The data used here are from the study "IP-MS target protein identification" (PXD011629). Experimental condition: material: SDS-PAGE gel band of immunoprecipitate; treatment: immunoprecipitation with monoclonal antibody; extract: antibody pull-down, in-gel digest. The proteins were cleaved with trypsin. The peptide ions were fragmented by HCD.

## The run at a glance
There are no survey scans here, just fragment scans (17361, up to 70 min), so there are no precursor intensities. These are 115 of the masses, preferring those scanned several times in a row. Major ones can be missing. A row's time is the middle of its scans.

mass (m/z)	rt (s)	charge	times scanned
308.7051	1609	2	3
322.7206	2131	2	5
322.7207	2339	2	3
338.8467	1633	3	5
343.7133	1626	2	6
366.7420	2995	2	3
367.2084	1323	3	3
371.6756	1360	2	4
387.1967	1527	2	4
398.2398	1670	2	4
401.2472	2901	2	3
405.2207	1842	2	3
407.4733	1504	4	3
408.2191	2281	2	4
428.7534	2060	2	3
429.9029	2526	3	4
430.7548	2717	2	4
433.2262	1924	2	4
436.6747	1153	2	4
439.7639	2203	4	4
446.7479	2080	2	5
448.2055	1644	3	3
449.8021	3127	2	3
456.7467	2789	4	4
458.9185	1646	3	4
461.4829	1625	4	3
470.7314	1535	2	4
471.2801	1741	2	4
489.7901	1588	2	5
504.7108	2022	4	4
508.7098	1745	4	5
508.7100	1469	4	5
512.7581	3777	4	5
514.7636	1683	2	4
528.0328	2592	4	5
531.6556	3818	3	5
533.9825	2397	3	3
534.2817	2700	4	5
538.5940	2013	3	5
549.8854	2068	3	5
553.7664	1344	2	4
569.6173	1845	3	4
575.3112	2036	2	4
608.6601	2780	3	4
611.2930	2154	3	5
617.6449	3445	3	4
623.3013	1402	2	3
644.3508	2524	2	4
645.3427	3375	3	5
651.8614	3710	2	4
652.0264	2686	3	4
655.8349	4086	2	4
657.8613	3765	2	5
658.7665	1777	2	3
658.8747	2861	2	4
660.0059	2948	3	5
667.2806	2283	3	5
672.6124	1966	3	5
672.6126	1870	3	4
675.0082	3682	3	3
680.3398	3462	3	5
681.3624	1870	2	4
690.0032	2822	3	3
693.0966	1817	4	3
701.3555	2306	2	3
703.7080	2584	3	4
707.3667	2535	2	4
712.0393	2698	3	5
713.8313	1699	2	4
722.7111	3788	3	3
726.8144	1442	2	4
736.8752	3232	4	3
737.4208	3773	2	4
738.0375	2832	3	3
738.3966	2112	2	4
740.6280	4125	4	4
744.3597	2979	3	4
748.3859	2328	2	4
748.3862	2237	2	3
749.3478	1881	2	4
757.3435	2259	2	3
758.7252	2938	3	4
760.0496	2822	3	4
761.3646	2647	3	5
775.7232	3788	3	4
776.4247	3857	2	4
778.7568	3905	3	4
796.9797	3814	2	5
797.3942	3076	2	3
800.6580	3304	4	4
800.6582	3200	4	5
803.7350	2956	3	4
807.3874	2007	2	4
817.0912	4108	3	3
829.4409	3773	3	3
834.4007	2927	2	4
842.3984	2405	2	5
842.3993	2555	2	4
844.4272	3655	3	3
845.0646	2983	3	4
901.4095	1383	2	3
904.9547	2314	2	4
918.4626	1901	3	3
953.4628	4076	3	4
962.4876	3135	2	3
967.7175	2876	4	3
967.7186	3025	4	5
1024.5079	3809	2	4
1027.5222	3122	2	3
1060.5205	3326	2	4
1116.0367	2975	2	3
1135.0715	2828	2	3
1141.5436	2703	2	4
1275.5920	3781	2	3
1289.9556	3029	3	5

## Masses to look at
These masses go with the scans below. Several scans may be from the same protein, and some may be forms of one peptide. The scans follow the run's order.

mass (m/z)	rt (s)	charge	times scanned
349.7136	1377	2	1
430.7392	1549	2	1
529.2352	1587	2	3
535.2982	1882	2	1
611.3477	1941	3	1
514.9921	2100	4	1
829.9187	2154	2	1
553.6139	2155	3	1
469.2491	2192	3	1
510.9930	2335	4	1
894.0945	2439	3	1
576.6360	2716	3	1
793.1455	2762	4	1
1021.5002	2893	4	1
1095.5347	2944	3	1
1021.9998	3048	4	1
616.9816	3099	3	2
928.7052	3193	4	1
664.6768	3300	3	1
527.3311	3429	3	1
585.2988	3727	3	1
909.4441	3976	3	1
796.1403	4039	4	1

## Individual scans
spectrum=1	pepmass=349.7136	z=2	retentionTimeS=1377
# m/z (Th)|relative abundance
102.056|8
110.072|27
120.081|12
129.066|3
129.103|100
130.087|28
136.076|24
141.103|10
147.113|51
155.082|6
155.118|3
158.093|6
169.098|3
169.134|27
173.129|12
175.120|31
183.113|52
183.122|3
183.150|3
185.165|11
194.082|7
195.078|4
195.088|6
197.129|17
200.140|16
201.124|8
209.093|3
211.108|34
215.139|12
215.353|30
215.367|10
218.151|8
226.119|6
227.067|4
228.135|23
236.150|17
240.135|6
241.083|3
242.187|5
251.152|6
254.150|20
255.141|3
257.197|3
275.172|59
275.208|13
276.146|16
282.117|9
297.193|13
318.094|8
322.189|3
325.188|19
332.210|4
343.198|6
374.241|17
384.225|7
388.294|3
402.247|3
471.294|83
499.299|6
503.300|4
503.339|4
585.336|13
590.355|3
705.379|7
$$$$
Identified fragments:
| m/z | ion |
|---|---|
| 147.113 | y1 |
| 218.151 | y2 |
| 275.172 | y3 |
| 374.241 | y4 |
| 471.294 | y5 |
| 236.150 | y5++ |
| 585.336 | y6 |
| 228.135 | b2 |
| 325.188 | b3 |
| 129.103 | y1-H2O |
| 130.087 | y1-NH3 |
| 201.124 | y2-NH3 |
| 211.108 | b2-NH3 |
| 200.140 | a2 |
| 297.193 | a3 |
| 129.066 | internal GA |
| 169.134 | internal PV-CO |
| 197.129 | internal PV |
| 254.150 | internal PVG |
Assignment: LNPVGAK
Confidence in the match: very high, 99%

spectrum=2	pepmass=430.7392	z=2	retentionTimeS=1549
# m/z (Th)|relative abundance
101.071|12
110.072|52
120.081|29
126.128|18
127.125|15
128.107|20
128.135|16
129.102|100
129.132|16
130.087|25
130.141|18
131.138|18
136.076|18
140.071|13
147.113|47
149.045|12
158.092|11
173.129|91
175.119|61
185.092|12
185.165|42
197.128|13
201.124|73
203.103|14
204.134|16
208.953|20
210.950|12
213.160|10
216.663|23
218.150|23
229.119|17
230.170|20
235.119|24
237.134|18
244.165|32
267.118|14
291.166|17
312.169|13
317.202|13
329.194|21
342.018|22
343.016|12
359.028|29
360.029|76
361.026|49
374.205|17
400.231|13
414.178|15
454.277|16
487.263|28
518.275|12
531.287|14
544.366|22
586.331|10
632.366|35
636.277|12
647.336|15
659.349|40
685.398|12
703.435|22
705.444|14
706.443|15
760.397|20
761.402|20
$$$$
Identified fragments:
| m/z | ion |
|---|---|
| 147.113 | y1 |
| 204.134 | y2 |
| 291.166 | y3 |
| 632.366 | y6 |
| 761.402 | y7 |
| 229.119 | b2 |
| 129.102 | y1-H2O |
| 130.087 | y1-NH3 |
| 201.124 | a2 |
Assignment: VEEVLSGK
Confidence in the match: very high, 98%

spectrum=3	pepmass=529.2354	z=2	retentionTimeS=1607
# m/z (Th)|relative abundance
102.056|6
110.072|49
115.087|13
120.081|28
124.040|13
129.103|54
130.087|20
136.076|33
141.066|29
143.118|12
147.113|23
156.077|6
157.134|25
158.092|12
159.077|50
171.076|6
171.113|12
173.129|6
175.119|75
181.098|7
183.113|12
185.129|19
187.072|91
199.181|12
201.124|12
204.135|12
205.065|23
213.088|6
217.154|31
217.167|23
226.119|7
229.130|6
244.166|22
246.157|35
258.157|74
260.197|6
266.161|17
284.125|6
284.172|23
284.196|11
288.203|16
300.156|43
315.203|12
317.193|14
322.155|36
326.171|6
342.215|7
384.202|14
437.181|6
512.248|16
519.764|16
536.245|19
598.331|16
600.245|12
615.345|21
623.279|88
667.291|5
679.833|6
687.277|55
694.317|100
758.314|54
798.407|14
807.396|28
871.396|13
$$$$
Identified fragments:
| m/z | ion |
|---|---|
| 175.119 | y1 |
| 322.155 | y2 |
| 437.181 | y3 |
| 600.245 | y4 |
| 687.277 | y5 |
| 758.314 | y6 |
| 871.396 | y7 |
| 187.072 | b2 |
| 300.156 | b3 |
| 158.092 | y1-NH3 |
| 258.157 | y2-CH4SO |
| 536.245 | y4-CH4SO |
| 623.279 | y5-CH4SO |
| 694.317 | y6-CH4SO |
| 807.396 | y7-CH4SO |
| 159.077 | a2 |
| 102.056 | immonium E |
| 136.076 | immonium Y |
Assignment: GELASYDM(ox)R
Confidence in the match: very high, 99%

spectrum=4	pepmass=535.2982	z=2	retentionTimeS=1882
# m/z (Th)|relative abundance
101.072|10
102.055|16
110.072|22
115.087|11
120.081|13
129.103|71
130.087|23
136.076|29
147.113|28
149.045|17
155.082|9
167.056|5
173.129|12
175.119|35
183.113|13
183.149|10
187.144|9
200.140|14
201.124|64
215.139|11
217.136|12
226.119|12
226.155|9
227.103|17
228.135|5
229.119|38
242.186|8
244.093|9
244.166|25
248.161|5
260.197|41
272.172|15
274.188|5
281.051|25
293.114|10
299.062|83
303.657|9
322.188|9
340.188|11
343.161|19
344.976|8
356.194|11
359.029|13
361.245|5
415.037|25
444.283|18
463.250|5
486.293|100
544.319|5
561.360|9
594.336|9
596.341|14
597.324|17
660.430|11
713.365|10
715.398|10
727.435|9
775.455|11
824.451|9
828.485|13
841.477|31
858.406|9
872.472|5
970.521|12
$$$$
Identified fragments:
| m/z | ion |
|---|---|
| 147.113 | y1 |
| 260.197 | y2 |
| 486.293 | y4 |
| 727.435 | y6 |
| 841.477 | y7 |
| 970.521 | y8 |
| 229.119 | b2 |
| 343.161 | b3 |
| 129.103 | y1-H2O |
| 130.087 | y1-NH3 |
| 242.186 | y2-H2O |
| 596.341 | y5-H2O |
| 597.324 | y5-NH3 |
| 824.451 | y7-NH3 |
| 201.124 | a2 |
| 340.188 | internal PEI |
| 356.194 | internal NLQ |
| 101.072 | immonium Q |
| 102.055 | immonium E |
Assignment: VENLQPEIK
Confidence in the match: very high, 99%

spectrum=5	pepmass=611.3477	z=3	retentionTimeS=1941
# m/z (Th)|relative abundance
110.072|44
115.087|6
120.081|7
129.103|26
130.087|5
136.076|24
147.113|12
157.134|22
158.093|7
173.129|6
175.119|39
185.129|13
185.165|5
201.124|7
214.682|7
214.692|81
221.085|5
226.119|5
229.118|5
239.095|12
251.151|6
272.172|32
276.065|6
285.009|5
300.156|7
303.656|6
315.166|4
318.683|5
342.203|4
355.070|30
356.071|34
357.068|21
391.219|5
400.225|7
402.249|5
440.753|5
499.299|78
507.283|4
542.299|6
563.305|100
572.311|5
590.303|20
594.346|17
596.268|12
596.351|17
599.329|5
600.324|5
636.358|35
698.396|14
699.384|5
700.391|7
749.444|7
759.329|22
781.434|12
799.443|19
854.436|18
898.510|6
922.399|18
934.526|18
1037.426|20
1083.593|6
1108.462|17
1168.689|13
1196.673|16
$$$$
Identified fragments:
| m/z | ion |
|---|---|
| 175.119 | y1 |
| 402.249 | y4 |
| 499.299 | y5 |
| 636.358 | y6 |
| 318.683 | y6++ |
| 749.444 | y7 |
| 934.526 | y9 |
| 542.299 | b5 |
| 599.329 | b6 |
| 698.396 | b7 |
| 799.443 | b8 |
| 400.225 | b8++ |
| 898.510 | b9 |
| 1083.593 | b11 |
| 1196.673 | b12 |
| 158.093 | y1-NH3 |
| 781.434 | b8-H2O |
| 391.219 | b8-H2O++ |
| 440.753 | b9-H2O++ |
| 1168.689 | a12 |
| 315.166 | internal TVN |
| 110.072 | immonium H |
Assignment: RLQGSGVTVNALHPGVAR
Confidence in the match: very high, 99%

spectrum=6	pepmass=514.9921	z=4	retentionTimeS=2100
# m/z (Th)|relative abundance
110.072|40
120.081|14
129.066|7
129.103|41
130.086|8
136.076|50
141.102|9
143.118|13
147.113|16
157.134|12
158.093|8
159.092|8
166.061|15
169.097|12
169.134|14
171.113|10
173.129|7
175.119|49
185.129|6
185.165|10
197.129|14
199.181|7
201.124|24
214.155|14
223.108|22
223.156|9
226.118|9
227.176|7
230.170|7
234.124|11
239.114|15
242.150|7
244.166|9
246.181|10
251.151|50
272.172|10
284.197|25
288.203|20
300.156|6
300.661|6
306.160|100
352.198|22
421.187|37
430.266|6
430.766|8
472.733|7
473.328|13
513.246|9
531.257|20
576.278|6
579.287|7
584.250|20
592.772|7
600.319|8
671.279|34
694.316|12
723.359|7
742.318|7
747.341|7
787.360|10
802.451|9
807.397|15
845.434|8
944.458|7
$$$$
Identified fragments:
| m/z | ion |
|---|---|
| 175.119 | y1 |
| 306.160 | y2 |
| 421.187 | y3 |
| 584.250 | y4 |
| 671.279 | y5 |
| 742.318 | y6 |
| 251.151 | b2 |
| 352.198 | b3 |
| 158.093 | y1-NH3 |
| 576.278 | y10-H2O++ |
| 592.772 | b10-H2O++ |
| 223.156 | a2 |
| 157.134 | internal LA-CO |
| 185.129 | internal LA |
| 239.114 | internal HT |
| 300.156 | internal GEL |
| 110.072 | immonium H |
| 136.076 | immonium Y |
Assignment: IHTPM(ox)EYKGELASYDMR
Confidence in the match: very high, 99%

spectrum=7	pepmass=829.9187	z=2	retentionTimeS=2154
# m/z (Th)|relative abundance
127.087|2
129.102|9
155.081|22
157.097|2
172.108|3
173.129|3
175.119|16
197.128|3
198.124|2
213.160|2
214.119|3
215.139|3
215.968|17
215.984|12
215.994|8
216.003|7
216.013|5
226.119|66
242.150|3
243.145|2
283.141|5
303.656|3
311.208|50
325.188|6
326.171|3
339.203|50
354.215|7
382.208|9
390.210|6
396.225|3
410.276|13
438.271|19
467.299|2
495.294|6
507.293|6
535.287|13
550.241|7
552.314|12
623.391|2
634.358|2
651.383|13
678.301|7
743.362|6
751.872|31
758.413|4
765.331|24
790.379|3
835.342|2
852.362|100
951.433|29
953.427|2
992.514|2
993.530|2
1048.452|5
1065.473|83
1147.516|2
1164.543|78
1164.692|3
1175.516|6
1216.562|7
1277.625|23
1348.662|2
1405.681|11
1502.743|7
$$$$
Identified fragments:
| m/z | ion |
|---|---|
| 175.119 | y1 |
| 390.210 | y3 |
| 550.241 | y4 |
| 678.301 | y5 |
| 765.331 | y6 |
| 852.362 | y7 |
| 951.433 | y8 |
| 1065.473 | y9 |
| 1164.543 | y10 |
| 1277.625 | y11 |
| 1348.662 | y12 |
| 1405.681 | y13 |
| 1502.743 | y14 |
| 751.872 | y14++ |
| 157.097 | b2 |
| 382.208 | b5 |
| 495.294 | b6 |
| 835.342 | y7-NH3 |
| 1048.452 | y9-NH3 |
| 1147.516 | y10-NH3 |
| 743.362 | y14-NH3++ |
| 129.102 | a2 |
| 354.215 | a5 |
| 467.299 | a6 |
| 127.087 | internal PG-CO |
| 155.081 | internal PG |
| 197.128 | internal VP |
| 213.160 | internal IV |
| 214.119 | internal VN |
| 226.119 | internal PGA |
| 242.150 | internal GAI |
| 325.188 | internal VPGA |
| 339.203 | internal PGAI |
| 438.271 | internal PGAIV |
| 552.314 | internal PGAIVN |
Assignment: GVPGAIVNVSSQC(cam)SQR
Confidence in the match: very high, 99%

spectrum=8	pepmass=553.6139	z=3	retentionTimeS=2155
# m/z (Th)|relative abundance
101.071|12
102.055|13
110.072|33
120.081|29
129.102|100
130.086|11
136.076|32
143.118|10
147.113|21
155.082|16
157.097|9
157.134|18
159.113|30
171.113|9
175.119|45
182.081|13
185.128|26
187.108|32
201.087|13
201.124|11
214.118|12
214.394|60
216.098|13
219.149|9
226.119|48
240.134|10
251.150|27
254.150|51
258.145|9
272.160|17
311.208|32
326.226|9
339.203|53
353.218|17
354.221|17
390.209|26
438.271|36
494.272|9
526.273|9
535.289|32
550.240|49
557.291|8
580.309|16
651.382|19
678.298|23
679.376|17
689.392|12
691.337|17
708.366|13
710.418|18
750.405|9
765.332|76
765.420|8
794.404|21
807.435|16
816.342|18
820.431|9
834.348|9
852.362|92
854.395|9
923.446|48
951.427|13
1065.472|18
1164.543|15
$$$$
The same neutral mass as scan 7, at another charge and at about the same time. The peaks in common include scan 7's y3, y4, y5, y6, y7, y8, y9 and y10.
Identified fragments:
| m/z | ion |
|---|---|
| 175.119 | y1 |
| 390.209 | y3 |
| 550.240 | y4 |
| 678.298 | y5 |
| 765.332 | y6 |
| 852.362 | y7 |
| 951.427 | y8 |
| 1065.472 | y9 |
| 1164.543 | y10 |
| 157.097 | b2 |
| 254.150 | b3 |
| 834.348 | y7-H2O |
| 129.102 | a2 |
| 226.119 | internal PGA |
| 339.203 | internal PGAI |
| 438.271 | internal PGAIV |
| 101.071 | immonium Q |
Assignment: GVPGAIVNVSSQC(cam)SQR
Confidence in the match: very high, 99%

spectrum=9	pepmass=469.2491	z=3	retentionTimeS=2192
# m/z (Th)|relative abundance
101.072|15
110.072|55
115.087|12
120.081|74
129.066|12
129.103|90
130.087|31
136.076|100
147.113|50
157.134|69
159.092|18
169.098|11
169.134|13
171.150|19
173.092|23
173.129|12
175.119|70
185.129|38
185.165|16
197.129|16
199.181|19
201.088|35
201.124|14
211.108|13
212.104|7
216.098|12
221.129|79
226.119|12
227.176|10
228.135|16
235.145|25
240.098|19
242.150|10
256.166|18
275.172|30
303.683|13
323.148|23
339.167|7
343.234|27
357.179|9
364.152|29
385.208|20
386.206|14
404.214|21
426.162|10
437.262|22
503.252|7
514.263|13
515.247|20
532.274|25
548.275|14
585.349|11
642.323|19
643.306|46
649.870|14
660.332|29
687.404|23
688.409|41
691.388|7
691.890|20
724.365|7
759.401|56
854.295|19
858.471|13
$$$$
Identified fragments:
| m/z | ion |
|---|---|
| 147.113 | y1 |
| 275.172 | y3 |
| 404.214 | y4 |
| 532.274 | y5 |
| 660.332 | y6 |
| 759.401 | y7 |
| 858.471 | y8 |
| 185.129 | b2 |
| 256.166 | b3 |
| 385.208 | b4 |
| 548.275 | b5 |
| 129.103 | y1-H2O |
| 130.087 | y1-NH3 |
| 201.124 | y2-NH3 |
| 386.206 | y4-H2O |
| 514.263 | y5-H2O |
| 515.247 | y5-NH3 |
| 642.323 | y6-H2O |
| 643.306 | y6-NH3 |
| 157.134 | a2 |
| 364.152 | internal AEY |
| 101.072 | immonium Q |
| 136.076 | immonium Y |
Assignment: ALAEYVVQQEGAK
Confidence in the match: very high, 99%

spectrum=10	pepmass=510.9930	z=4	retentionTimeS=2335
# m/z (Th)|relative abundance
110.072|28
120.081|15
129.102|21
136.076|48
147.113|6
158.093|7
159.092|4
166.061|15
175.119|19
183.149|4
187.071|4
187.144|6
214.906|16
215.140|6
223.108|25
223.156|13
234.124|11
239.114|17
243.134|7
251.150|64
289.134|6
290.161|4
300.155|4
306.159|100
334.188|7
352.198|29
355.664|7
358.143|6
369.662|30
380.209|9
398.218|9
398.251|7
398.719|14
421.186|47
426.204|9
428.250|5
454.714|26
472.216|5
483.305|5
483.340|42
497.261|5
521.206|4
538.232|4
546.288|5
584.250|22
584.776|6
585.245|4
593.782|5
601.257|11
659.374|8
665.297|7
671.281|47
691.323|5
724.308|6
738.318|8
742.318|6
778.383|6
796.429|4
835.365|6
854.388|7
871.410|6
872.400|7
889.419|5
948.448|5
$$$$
Against scan 6, this peptide measures about 16.00 Da lighter. Shared peaks include that scan's b2, b3, y1, y2, y3, y4, y5 and y6.
Identified fragments:
| m/z | ion |
|---|---|
| 175.119 | y1 |
| 306.159 | y2 |
| 421.186 | y3 |
| 584.250 | y4 |
| 671.281 | y5 |
| 742.318 | y6 |
| 251.150 | b2 |
| 352.198 | b3 |
| 872.400 | b7 |
| 593.782 | b10++ |
| 158.093 | y1-NH3 |
| 289.134 | y2-NH3 |
| 724.308 | y6-H2O |
| 334.188 | b3-H2O |
| 691.323 | b6-H2O |
| 854.388 | b7-H2O |
| 584.776 | b10-H2O++ |
| 223.156 | a2 |
| 187.071 | internal GE |
| 215.140 | internal EL-CO |
| 239.114 | internal HT |
| 243.134 | internal EL |
| 300.155 | internal GEL |
| 358.143 | internal PME |
| 428.250 | internal KGEL |
| 521.206 | internal PMEY |
| 110.072 | immonium H |
| 136.076 | immonium Y |
Assignment: IHTPMEYKGELASYDMR
Confidence in the match: very high, 99%

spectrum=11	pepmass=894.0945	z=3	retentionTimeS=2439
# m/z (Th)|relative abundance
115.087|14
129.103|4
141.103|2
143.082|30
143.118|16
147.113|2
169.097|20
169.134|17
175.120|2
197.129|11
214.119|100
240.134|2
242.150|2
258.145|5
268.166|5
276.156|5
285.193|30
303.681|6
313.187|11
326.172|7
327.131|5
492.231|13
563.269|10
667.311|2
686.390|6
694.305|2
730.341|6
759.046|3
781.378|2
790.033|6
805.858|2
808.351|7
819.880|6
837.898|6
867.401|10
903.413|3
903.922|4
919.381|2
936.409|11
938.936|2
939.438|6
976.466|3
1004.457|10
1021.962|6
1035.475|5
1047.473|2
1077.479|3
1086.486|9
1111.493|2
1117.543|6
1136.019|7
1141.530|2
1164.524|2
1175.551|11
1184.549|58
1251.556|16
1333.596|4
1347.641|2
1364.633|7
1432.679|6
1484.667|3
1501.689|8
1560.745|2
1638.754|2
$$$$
Identified fragments:
| m/z | ion |
|---|---|
| 147.113 | y1 |
| 276.156 | y2 |
| 492.231 | y4 |
| 563.269 | y5 |
| 694.305 | y6 |
| 808.351 | y7 |
| 936.409 | y8 |
| 1035.475 | y9 |
| 1164.524 | y10 |
| 1251.556 | y11 |
| 1364.633 | y12 |
| 1501.689 | y13 |
| 1638.754 | y14 |
| 819.880 | y14++ |
| 1021.962 | y17++ |
| 1086.486 | y18++ |
| 1136.019 | y19++ |
| 1184.549 | y20++ |
| 143.082 | b2 |
| 214.119 | b3 |
| 313.187 | b4 |
| 129.103 | y1-H2O |
| 258.145 | y2-H2O |
| 919.381 | y8-NH3 |
| 1484.667 | y13-NH3 |
| 1077.479 | y18-H2O++ |
| 1175.551 | y20-H2O++ |
| 115.087 | a2 |
| 285.193 | a4 |
| 169.134 | internal VP-CO |
| 197.129 | internal VP |
| 242.150 | internal AAV |
| 268.166 | internal AVP |
| 326.172 | internal PVE |
| 730.341 | internal PVEFQE |
Assignment: AAAVPVEFQEHHLSEVQNMASEEK
Confidence in the match: very high, 99%

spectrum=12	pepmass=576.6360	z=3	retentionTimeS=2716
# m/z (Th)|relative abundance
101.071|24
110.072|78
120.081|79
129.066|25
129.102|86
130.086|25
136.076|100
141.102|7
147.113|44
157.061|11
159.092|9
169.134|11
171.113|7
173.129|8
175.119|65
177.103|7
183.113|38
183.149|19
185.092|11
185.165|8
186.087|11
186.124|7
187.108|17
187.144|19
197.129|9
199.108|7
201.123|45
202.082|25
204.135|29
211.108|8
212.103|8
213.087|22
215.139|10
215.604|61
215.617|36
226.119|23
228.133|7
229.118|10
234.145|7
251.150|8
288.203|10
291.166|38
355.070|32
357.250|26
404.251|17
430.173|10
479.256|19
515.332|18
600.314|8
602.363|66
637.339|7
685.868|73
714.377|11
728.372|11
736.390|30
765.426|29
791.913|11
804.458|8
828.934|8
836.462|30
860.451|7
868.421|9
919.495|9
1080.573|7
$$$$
Against scan 2, this peptide measures about 867.42 Da heavier. The peaks in common include scan 2's y1, y2 and y3.
Identified fragments:
| m/z | ion |
|---|---|
| 147.113 | y1 |
| 204.135 | y2 |
| 291.166 | y3 |
| 404.251 | y4 |
| 637.339 | y11++ |
| 685.868 | y12++ |
| 736.390 | y13++ |
| 828.934 | y15++ |
| 129.066 | b2 |
| 868.421 | b8 |
| 129.102 | y1-H2O |
| 130.086 | y1-NH3 |
| 186.124 | y2-H2O |
| 187.108 | y2-NH3 |
| 791.913 | y14-NH3++ |
| 101.071 | a2 |
Assignment: AGQTPQERVEEVLSGK
Confidence in the match: very high, 99%

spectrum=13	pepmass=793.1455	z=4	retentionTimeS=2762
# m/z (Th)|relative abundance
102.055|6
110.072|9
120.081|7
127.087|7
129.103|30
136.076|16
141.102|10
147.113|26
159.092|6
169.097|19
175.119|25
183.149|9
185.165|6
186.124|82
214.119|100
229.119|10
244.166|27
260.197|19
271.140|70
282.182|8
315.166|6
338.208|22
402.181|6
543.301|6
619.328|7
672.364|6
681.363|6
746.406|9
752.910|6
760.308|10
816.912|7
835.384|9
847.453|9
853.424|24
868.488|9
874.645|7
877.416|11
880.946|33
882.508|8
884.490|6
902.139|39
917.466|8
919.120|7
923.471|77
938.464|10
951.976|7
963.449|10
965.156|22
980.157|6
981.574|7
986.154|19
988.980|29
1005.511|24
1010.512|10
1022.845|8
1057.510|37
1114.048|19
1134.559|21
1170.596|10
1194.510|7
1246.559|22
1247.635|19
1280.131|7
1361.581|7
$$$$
Identified fragments:
| m/z | ion |
|---|---|
| 175.119 | y1 |
| 884.490 | y8 |
| 816.912 | y15++ |
| 880.946 | y17++ |
| 938.464 | y18++ |
| 988.980 | y19++ |
| 1114.048 | y21++ |
| 1170.596 | y22++ |
| 853.424 | y24+++ |
| 923.471 | y26+++ |
| 986.154 | y28+++ |
| 214.119 | b2 |
| 271.140 | b3 |
| 402.181 | b4 |
| 1057.510 | b20++ |
| 186.124 | a2 |
| 282.182 | internal PIA |
| 102.055 | immonium E |
| 110.072 | immonium H |
Assignment: NVGMPIAM(ox)LLHTDGAHERPGGDATVTISHR
Confidence in the match: high, 85%

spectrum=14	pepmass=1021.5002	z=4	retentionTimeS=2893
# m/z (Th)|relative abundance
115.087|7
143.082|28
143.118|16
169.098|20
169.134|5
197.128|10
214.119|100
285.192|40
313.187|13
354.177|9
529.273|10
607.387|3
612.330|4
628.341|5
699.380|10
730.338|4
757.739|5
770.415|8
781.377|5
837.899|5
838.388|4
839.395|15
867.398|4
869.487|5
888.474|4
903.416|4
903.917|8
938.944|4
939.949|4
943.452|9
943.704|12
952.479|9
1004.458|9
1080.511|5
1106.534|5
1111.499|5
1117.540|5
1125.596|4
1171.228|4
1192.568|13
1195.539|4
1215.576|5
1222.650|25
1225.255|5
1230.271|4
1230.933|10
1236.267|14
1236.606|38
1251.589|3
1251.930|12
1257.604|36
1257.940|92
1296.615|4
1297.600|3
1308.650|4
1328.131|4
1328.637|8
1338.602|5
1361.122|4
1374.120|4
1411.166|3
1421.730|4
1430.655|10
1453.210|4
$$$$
Against scan 11, this peptide measures about 1402.71 Da heavier. Shared peaks include scan 11's b2, b3 and b4.
Identified fragments:
| m/z | ion |
|---|---|
| 839.395 | y7 |
| 952.479 | y8 |
| 1308.650 | y11 |
| 1421.730 | y12 |
| 1225.255 | y31+++ |
| 1257.604 | y32+++ |
| 143.082 | b2 |
| 214.119 | b3 |
| 313.187 | b4 |
| 888.474 | y8-CH4SO |
| 115.087 | a2 |
| 285.192 | a4 |
| 730.338 | internal PVEFQE |
| 1257.940 | y32+++ M+1 |
Assignment: AAAVPVEFQEHHLSEVQNMASEEKLEQVLSSM(ox)KENK
Confidence in the match: low, 60%

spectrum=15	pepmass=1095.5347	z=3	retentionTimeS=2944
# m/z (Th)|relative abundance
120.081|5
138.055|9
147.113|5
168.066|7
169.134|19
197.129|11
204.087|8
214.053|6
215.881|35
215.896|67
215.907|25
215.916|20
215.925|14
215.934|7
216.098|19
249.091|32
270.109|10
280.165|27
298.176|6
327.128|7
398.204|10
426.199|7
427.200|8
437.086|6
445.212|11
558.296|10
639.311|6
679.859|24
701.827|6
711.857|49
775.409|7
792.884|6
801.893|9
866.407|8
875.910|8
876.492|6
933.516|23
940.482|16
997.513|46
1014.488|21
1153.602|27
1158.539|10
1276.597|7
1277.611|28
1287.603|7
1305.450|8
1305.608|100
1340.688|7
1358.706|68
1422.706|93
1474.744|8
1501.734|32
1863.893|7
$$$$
Identified fragments:
| m/z | ion |
|---|---|
| 147.113 | y1 |
| 940.482 | y8 |
| 997.513 | y9 |
| 1153.602 | y11 |
| 1422.706 | y14 |
| 711.857 | y14++ |
| 216.098 | b2 |
| 1014.488 | b9 |
| 1158.539 | b11 |
| 1305.608 | b12 |
| 701.827 | b13++ |
| 1501.734 | b14 |
| 801.893 | b15++ |
| 876.492 | y8-CH4SO |
| 933.516 | y9-CH4SO |
| 1358.706 | y14-CH4SO |
| 679.859 | y14-CH4SO++ |
| 270.109 | b3-NH3 |
| 1287.603 | b12-H2O |
| 792.884 | b15-H2O++ |
| 866.407 | b16-H2O++ |
| 1277.611 | a12 |
| 169.134 | internal PV-CO |
| 197.129 | internal PV |
| 249.091 | internal TM(ox) |
| 280.165 | internal PVT-H2O |
| 298.176 | internal PVT |
| 327.128 | internal PGDG |
| 426.199 | internal PGDGV |
| 445.212 | internal PVTM(ox) |
| 558.296 | internal PVTM(ox)L |
| 120.081 | immonium F |
Assignment: SQAEDVRVEGSFPVTM(ox)LPGDGVGPELM(ox)HAVK
Confidence in the match: high, 90%

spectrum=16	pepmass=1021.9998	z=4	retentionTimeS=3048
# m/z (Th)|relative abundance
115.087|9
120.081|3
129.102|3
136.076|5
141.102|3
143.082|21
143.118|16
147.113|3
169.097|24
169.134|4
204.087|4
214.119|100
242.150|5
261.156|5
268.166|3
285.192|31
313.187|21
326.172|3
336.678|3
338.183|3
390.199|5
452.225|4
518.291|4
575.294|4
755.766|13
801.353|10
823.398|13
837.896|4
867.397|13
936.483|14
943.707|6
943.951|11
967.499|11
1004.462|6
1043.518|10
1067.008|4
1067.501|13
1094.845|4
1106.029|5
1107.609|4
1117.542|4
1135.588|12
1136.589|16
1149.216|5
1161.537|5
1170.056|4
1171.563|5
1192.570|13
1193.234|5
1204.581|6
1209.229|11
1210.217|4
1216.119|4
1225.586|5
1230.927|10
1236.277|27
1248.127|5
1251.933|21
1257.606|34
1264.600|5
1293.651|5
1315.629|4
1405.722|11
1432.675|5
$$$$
Identified fragments:
| m/z | ion |
|---|---|
| 147.113 | y1 |
| 261.156 | y2 |
| 390.199 | y3 |
| 518.291 | y4 |
| 823.398 | y7 |
| 936.483 | y8 |
| 1106.029 | y19++ |
| 1170.056 | y20++ |
| 1149.216 | y29+++ |
| 1257.606 | y32+++ |
| 143.082 | b2 |
| 214.119 | b3 |
| 313.187 | b4 |
| 1067.501 | b19++ |
| 129.102 | y1-H2O |
| 115.087 | a2 |
| 285.192 | a4 |
| 242.150 | internal AAV |
| 268.166 | internal AVP |
| 326.172 | internal PVE |
| 338.183 | internal HLS |
| 120.081 | immonium F |
Assignment: AAAVPVEFQEHHLSEVQNM(ox)ASEEKLEQVLSSMKENK with an M+2 precursor
Confidence in the match: high, 85%

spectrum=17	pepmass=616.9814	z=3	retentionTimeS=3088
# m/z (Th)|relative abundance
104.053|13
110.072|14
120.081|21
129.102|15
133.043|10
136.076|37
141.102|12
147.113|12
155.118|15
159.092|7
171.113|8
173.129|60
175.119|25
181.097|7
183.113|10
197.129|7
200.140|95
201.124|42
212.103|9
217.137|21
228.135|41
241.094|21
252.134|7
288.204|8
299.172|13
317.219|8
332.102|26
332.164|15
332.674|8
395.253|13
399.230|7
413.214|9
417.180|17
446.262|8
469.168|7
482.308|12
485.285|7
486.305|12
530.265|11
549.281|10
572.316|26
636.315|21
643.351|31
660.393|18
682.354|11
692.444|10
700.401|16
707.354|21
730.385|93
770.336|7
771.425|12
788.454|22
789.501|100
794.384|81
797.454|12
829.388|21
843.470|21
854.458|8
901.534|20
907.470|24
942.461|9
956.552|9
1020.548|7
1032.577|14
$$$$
Identified fragments:
| m/z | ion |
|---|---|
| 175.119 | y1 |
| 288.204 | y2 |
| 549.281 | y4 |
| 636.315 | y5 |
| 707.354 | y6 |
| 794.384 | y7 |
| 907.470 | y8 |
| 1020.548 | y9 |
| 228.135 | b2 |
| 299.172 | b3 |
| 413.214 | b4 |
| 682.354 | b7 |
| 829.388 | b8 |
| 485.285 | y4-CH4SO |
| 572.316 | y5-CH4SO |
| 643.351 | y6-CH4SO |
| 730.385 | y7-CH4SO |
| 843.470 | y8-CH4SO |
| 956.552 | y9-CH4SO |
| 200.140 | a2 |
| 332.164 | internal AM(ox)L |
| 417.180 | internal PTAM(ox) |
| 530.265 | internal PTAM(ox)L |
| 104.053 | immonium M |
Assignment: NIANPTAM(ox)LLSASNM(ox)LR
Confidence in the match: very high, 99%

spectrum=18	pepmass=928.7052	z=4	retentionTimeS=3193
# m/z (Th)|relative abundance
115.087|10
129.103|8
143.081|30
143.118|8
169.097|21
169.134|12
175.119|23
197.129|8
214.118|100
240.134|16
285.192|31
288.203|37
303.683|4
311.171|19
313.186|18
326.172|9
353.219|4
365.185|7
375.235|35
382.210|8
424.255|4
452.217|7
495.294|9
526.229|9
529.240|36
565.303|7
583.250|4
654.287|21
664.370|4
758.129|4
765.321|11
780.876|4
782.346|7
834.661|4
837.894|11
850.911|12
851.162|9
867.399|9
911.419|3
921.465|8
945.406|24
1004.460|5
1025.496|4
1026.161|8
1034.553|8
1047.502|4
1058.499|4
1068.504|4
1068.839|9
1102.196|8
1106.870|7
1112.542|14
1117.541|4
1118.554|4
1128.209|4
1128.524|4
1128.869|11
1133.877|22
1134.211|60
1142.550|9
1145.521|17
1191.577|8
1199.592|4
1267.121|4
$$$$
Against scan 11, this peptide measures about 1031.53 Da heavier. Recurring here: that scan's b2, b3 and b4.
Identified fragments:
| m/z | ion |
|---|---|
| 365.185 | y3 |
| 452.217 | y4 |
| 565.303 | y5 |
| 664.370 | y6 |
| 921.465 | y8 |
| 1034.553 | y9 |
| 1267.121 | y22++ |
| 1025.496 | y26+++ |
| 1068.504 | y27+++ |
| 1133.877 | y29+++ |
| 143.081 | b2 |
| 214.118 | b3 |
| 313.186 | b4 |
| 129.103 | y1-H2O |
| 1058.499 | b19-H2O++ |
| 115.087 | a2 |
| 285.192 | a4 |
| 326.172 | internal PVE |
| 1068.839 | y27+++ M+1 |
| 1134.211 | y29+++ M+1 |
Assignment: AAAVPVEFQEHHLSEVQNM(ox)ASEEKLEQVLSSMK
Confidence in the match: high, 90%

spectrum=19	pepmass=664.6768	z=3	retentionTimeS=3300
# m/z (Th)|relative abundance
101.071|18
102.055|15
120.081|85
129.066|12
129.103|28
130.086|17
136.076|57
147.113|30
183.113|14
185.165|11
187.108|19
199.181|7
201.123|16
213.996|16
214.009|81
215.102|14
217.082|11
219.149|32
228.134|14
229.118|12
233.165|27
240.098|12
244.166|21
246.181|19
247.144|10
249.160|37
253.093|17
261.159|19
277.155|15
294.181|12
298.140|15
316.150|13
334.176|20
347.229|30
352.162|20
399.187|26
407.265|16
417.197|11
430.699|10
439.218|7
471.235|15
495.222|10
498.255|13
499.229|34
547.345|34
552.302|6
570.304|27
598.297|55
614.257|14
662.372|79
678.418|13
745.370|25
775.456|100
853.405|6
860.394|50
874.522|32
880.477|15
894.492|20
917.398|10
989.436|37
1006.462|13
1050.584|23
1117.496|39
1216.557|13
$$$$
Identified fragments: no ion series assigned
Assignment: none found
Part of the spectrum fits: FVDHVFDEQVIDSLTVK, 3+, precursor 664.34. Ions: y1 147.113, y2 246.181, b2 247.144, y3 347.229, b4 499.229, y5 547.345, b5 598.297, y6 662.372, b6 745.370, y7 775.456, b7 860.394, y8 874.522, b8 989.436, b9 1117.496, b10 1216.557

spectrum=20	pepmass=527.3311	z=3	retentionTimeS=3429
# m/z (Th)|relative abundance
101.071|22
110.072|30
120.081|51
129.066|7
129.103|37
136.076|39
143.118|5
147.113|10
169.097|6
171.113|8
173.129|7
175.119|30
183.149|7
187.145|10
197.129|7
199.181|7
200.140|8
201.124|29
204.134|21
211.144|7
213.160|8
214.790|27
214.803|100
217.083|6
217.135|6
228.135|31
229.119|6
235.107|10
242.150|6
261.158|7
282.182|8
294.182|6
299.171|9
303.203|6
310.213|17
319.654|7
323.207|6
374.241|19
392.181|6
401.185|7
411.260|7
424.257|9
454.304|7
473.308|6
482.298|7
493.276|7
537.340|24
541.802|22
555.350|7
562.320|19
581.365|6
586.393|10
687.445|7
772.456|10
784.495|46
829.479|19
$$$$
Identified fragments:
| m/z | ion |
|---|---|
| 147.113 | y1 |
| 204.134 | y2 |
| 303.203 | y3 |
| 374.241 | y4 |
| 473.308 | y5 |
| 586.393 | y6 |
| 687.445 | y7 |
| 784.495 | y8 |
| 228.135 | b2 |
| 454.304 | b4 |
| 555.350 | b5 |
| 129.103 | y1-H2O |
| 323.207 | b3-H2O |
| 537.340 | b5-H2O |
| 101.071 | a1 |
| 200.140 | a2 |
| 411.260 | internal PTLV |
| 482.298 | internal PTLVA |
| 581.365 | internal PTLVAV |
Assignment: QVILTLQPTLVAVGK
Confidence in the match: very high, 99%

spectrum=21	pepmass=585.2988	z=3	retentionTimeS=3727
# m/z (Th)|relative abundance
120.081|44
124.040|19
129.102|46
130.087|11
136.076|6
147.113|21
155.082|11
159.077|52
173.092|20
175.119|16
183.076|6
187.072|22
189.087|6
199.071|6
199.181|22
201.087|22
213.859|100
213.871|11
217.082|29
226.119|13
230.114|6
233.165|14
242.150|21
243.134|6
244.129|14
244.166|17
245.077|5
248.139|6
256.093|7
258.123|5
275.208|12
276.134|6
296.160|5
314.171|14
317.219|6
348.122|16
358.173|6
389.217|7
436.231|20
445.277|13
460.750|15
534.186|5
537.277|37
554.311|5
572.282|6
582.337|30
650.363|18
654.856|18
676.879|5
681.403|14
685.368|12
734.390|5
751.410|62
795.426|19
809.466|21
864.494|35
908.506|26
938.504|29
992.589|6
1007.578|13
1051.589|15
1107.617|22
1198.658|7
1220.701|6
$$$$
Identified fragments: no ion series assigned
Assignment: not identified
Part of the spectrum fits: EALIQFLEQVHQGIK, 3+, precursor 584.99. Ions: y1 147.113, b2 201.087, b3 314.171, y3 317.219, y4 445.277, y5 582.337, y6 681.403, y7 809.466, y8 938.504, y9 1051.589, y10 1198.658

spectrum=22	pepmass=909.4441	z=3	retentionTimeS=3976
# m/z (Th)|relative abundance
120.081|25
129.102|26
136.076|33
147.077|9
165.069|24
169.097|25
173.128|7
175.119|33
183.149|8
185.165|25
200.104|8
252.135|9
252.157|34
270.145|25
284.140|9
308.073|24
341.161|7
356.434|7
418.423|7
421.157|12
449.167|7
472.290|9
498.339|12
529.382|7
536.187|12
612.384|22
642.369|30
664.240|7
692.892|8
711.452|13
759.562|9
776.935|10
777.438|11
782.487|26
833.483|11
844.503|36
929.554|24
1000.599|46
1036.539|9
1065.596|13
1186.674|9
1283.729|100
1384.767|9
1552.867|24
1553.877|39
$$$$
Identified fragments:
| m/z | ion |
|---|---|
| 175.119 | y1 |
| 529.382 | y4 |
| 844.503 | y6 |
| 472.290 | y7++ |
| 1000.599 | y8 |
| 1186.674 | y9 |
| 1283.729 | y10 |
| 642.369 | y10++ |
| 1384.767 | y11 |
| 692.892 | y11++ |
| 1552.867 | y13 |
| 776.935 | y13++ |
| 833.483 | y14++ |
| 308.073 | b2 |
| 421.157 | b3 |
| 536.187 | b4 |
| 664.240 | b5 |
| 169.097 | internal PA |
| 252.135 | internal PAT-H2O |
| 270.145 | internal PAT |
| 284.140 | internal PW |
| 341.161 | internal PWG |
| 136.076 | immonium Y |
| 777.438 | y13++ M+1 |
| 1553.877 | y13 M+1 |
Assignment: M(ox)C(cam)LDQYSM(ox)LPATPWGVWEIIKR
Confidence in the match: very high, 99%

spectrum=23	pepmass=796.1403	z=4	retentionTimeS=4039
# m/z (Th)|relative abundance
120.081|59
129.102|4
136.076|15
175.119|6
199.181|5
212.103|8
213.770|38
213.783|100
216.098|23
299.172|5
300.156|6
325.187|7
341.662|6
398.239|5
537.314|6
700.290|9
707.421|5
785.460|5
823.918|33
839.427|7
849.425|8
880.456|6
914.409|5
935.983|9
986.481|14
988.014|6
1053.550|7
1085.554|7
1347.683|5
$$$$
Identified fragments:
| m/z | ion |
|---|---|
| 849.425 | y6 |
| 986.481 | y7 |
| 1085.554 | y8 |
| 1347.683 | y10 |
| 823.918 | y13++ |
| 880.456 | y14++ |
| 988.014 | y16++ |
| 700.290 | b6 |
| 129.102 | y1-H2O |
| 935.983 | y15-NH3++ |
| 216.098 | internal SQ |
| 299.172 | internal QIG |
| 300.156 | internal EAV |
| 120.081 | immonium F |
| 136.076 | immonium Y |
Assignment: QENQEAVGGFFSQIGELYVVHHLW(diox)AYK
Confidence in the match: very low, 35%

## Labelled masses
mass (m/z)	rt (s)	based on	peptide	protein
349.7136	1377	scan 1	LNPVGAK	GRPEL1
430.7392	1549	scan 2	VEEVLSGK	FAR1
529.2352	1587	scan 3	GELASYDM(ox)R	IDH3B
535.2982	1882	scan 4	VENLQPEIK	COX18
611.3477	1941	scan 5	RLQGSGVTVNALHPGVAR	RDH13
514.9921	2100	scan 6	IHTPM(ox)EYKGELASYDMR	IDH3B
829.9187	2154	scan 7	GVPGAIVNVSSQC(cam)SQR	DCXR
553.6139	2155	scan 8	GVPGAIVNVSSQC(cam)SQR	DCXR
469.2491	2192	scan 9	ALAEYVVQQEGAK	FAR1
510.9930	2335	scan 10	IHTPMEYKGELASYDMR	IDH3B
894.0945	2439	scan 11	AAAVPVEFQEHHLSEVQNMASEEK	IDH3B
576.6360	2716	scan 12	AGQTPQERVEEVLSGK	FAR1
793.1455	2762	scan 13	NVGMPIAM(ox)LLHTDGAHERPGGDATVTISHR	MTHFD2
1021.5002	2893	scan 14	AAAVPVEFQEHHLSEVQNMASEEKLEQVLSSM(ox)KENK (uncertain)	IDH3B, if the peptide is right
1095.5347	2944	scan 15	SQAEDVRVEGSFPVTM(ox)LPGDGVGPELM(ox)HAVK	IDH3B
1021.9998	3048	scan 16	AAAVPVEFQEHHLSEVQNM(ox)ASEEKLEQVLSSMKENK with an M+2 precursor	IDH3B
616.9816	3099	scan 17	NIANPTAM(ox)LLSASNM(ox)LR	IDH3B
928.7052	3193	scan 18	AAAVPVEFQEHHLSEVQNM(ox)ASEEKLEQVLSSMK	IDH3B
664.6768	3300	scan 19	unlabelled	-
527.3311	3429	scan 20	QVILTLQPTLVAVGK	ICAM2
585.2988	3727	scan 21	unlabelled	-
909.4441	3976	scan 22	M(ox)C(cam)LDQYSM(ox)LPATPWGVWEIIKR	MTHFD2
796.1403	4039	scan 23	QENQEAVGGFFSQIGELYVVHHLW(diox)AYK (only a guess)	NIPSNAP1, if the peptide is right

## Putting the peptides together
- Scans 2, 9 and 12: 3 peptides of Fatty acyl-CoA reductase 1 (FAR1, Q8WVX9, Homo sapiens). These scans cover residues 48-63 and 209-221 of its 515 residues.
- Scans 3, 6, 10, 11, 15, 16, 17 and 18: 7 peptides of Isocitrate dehydrogenase [NAD] subunit beta, mitochondrial (IDH3B, O43837, Homo sapiens). These scans cover residues 38-68, 73-108, 115-131 and 318-334 of its 385 residues. Scan 14 may belong here too.
- Scans 13 and 22: 2 peptides of Bifunctional methylenetetrahydrofolate dehydrogenase/cyclohydrolase, mitochondrial (MTHFD2, P13995, Homo sapiens). These scans cover residues 165-186 and 204-233 of its 350 residues.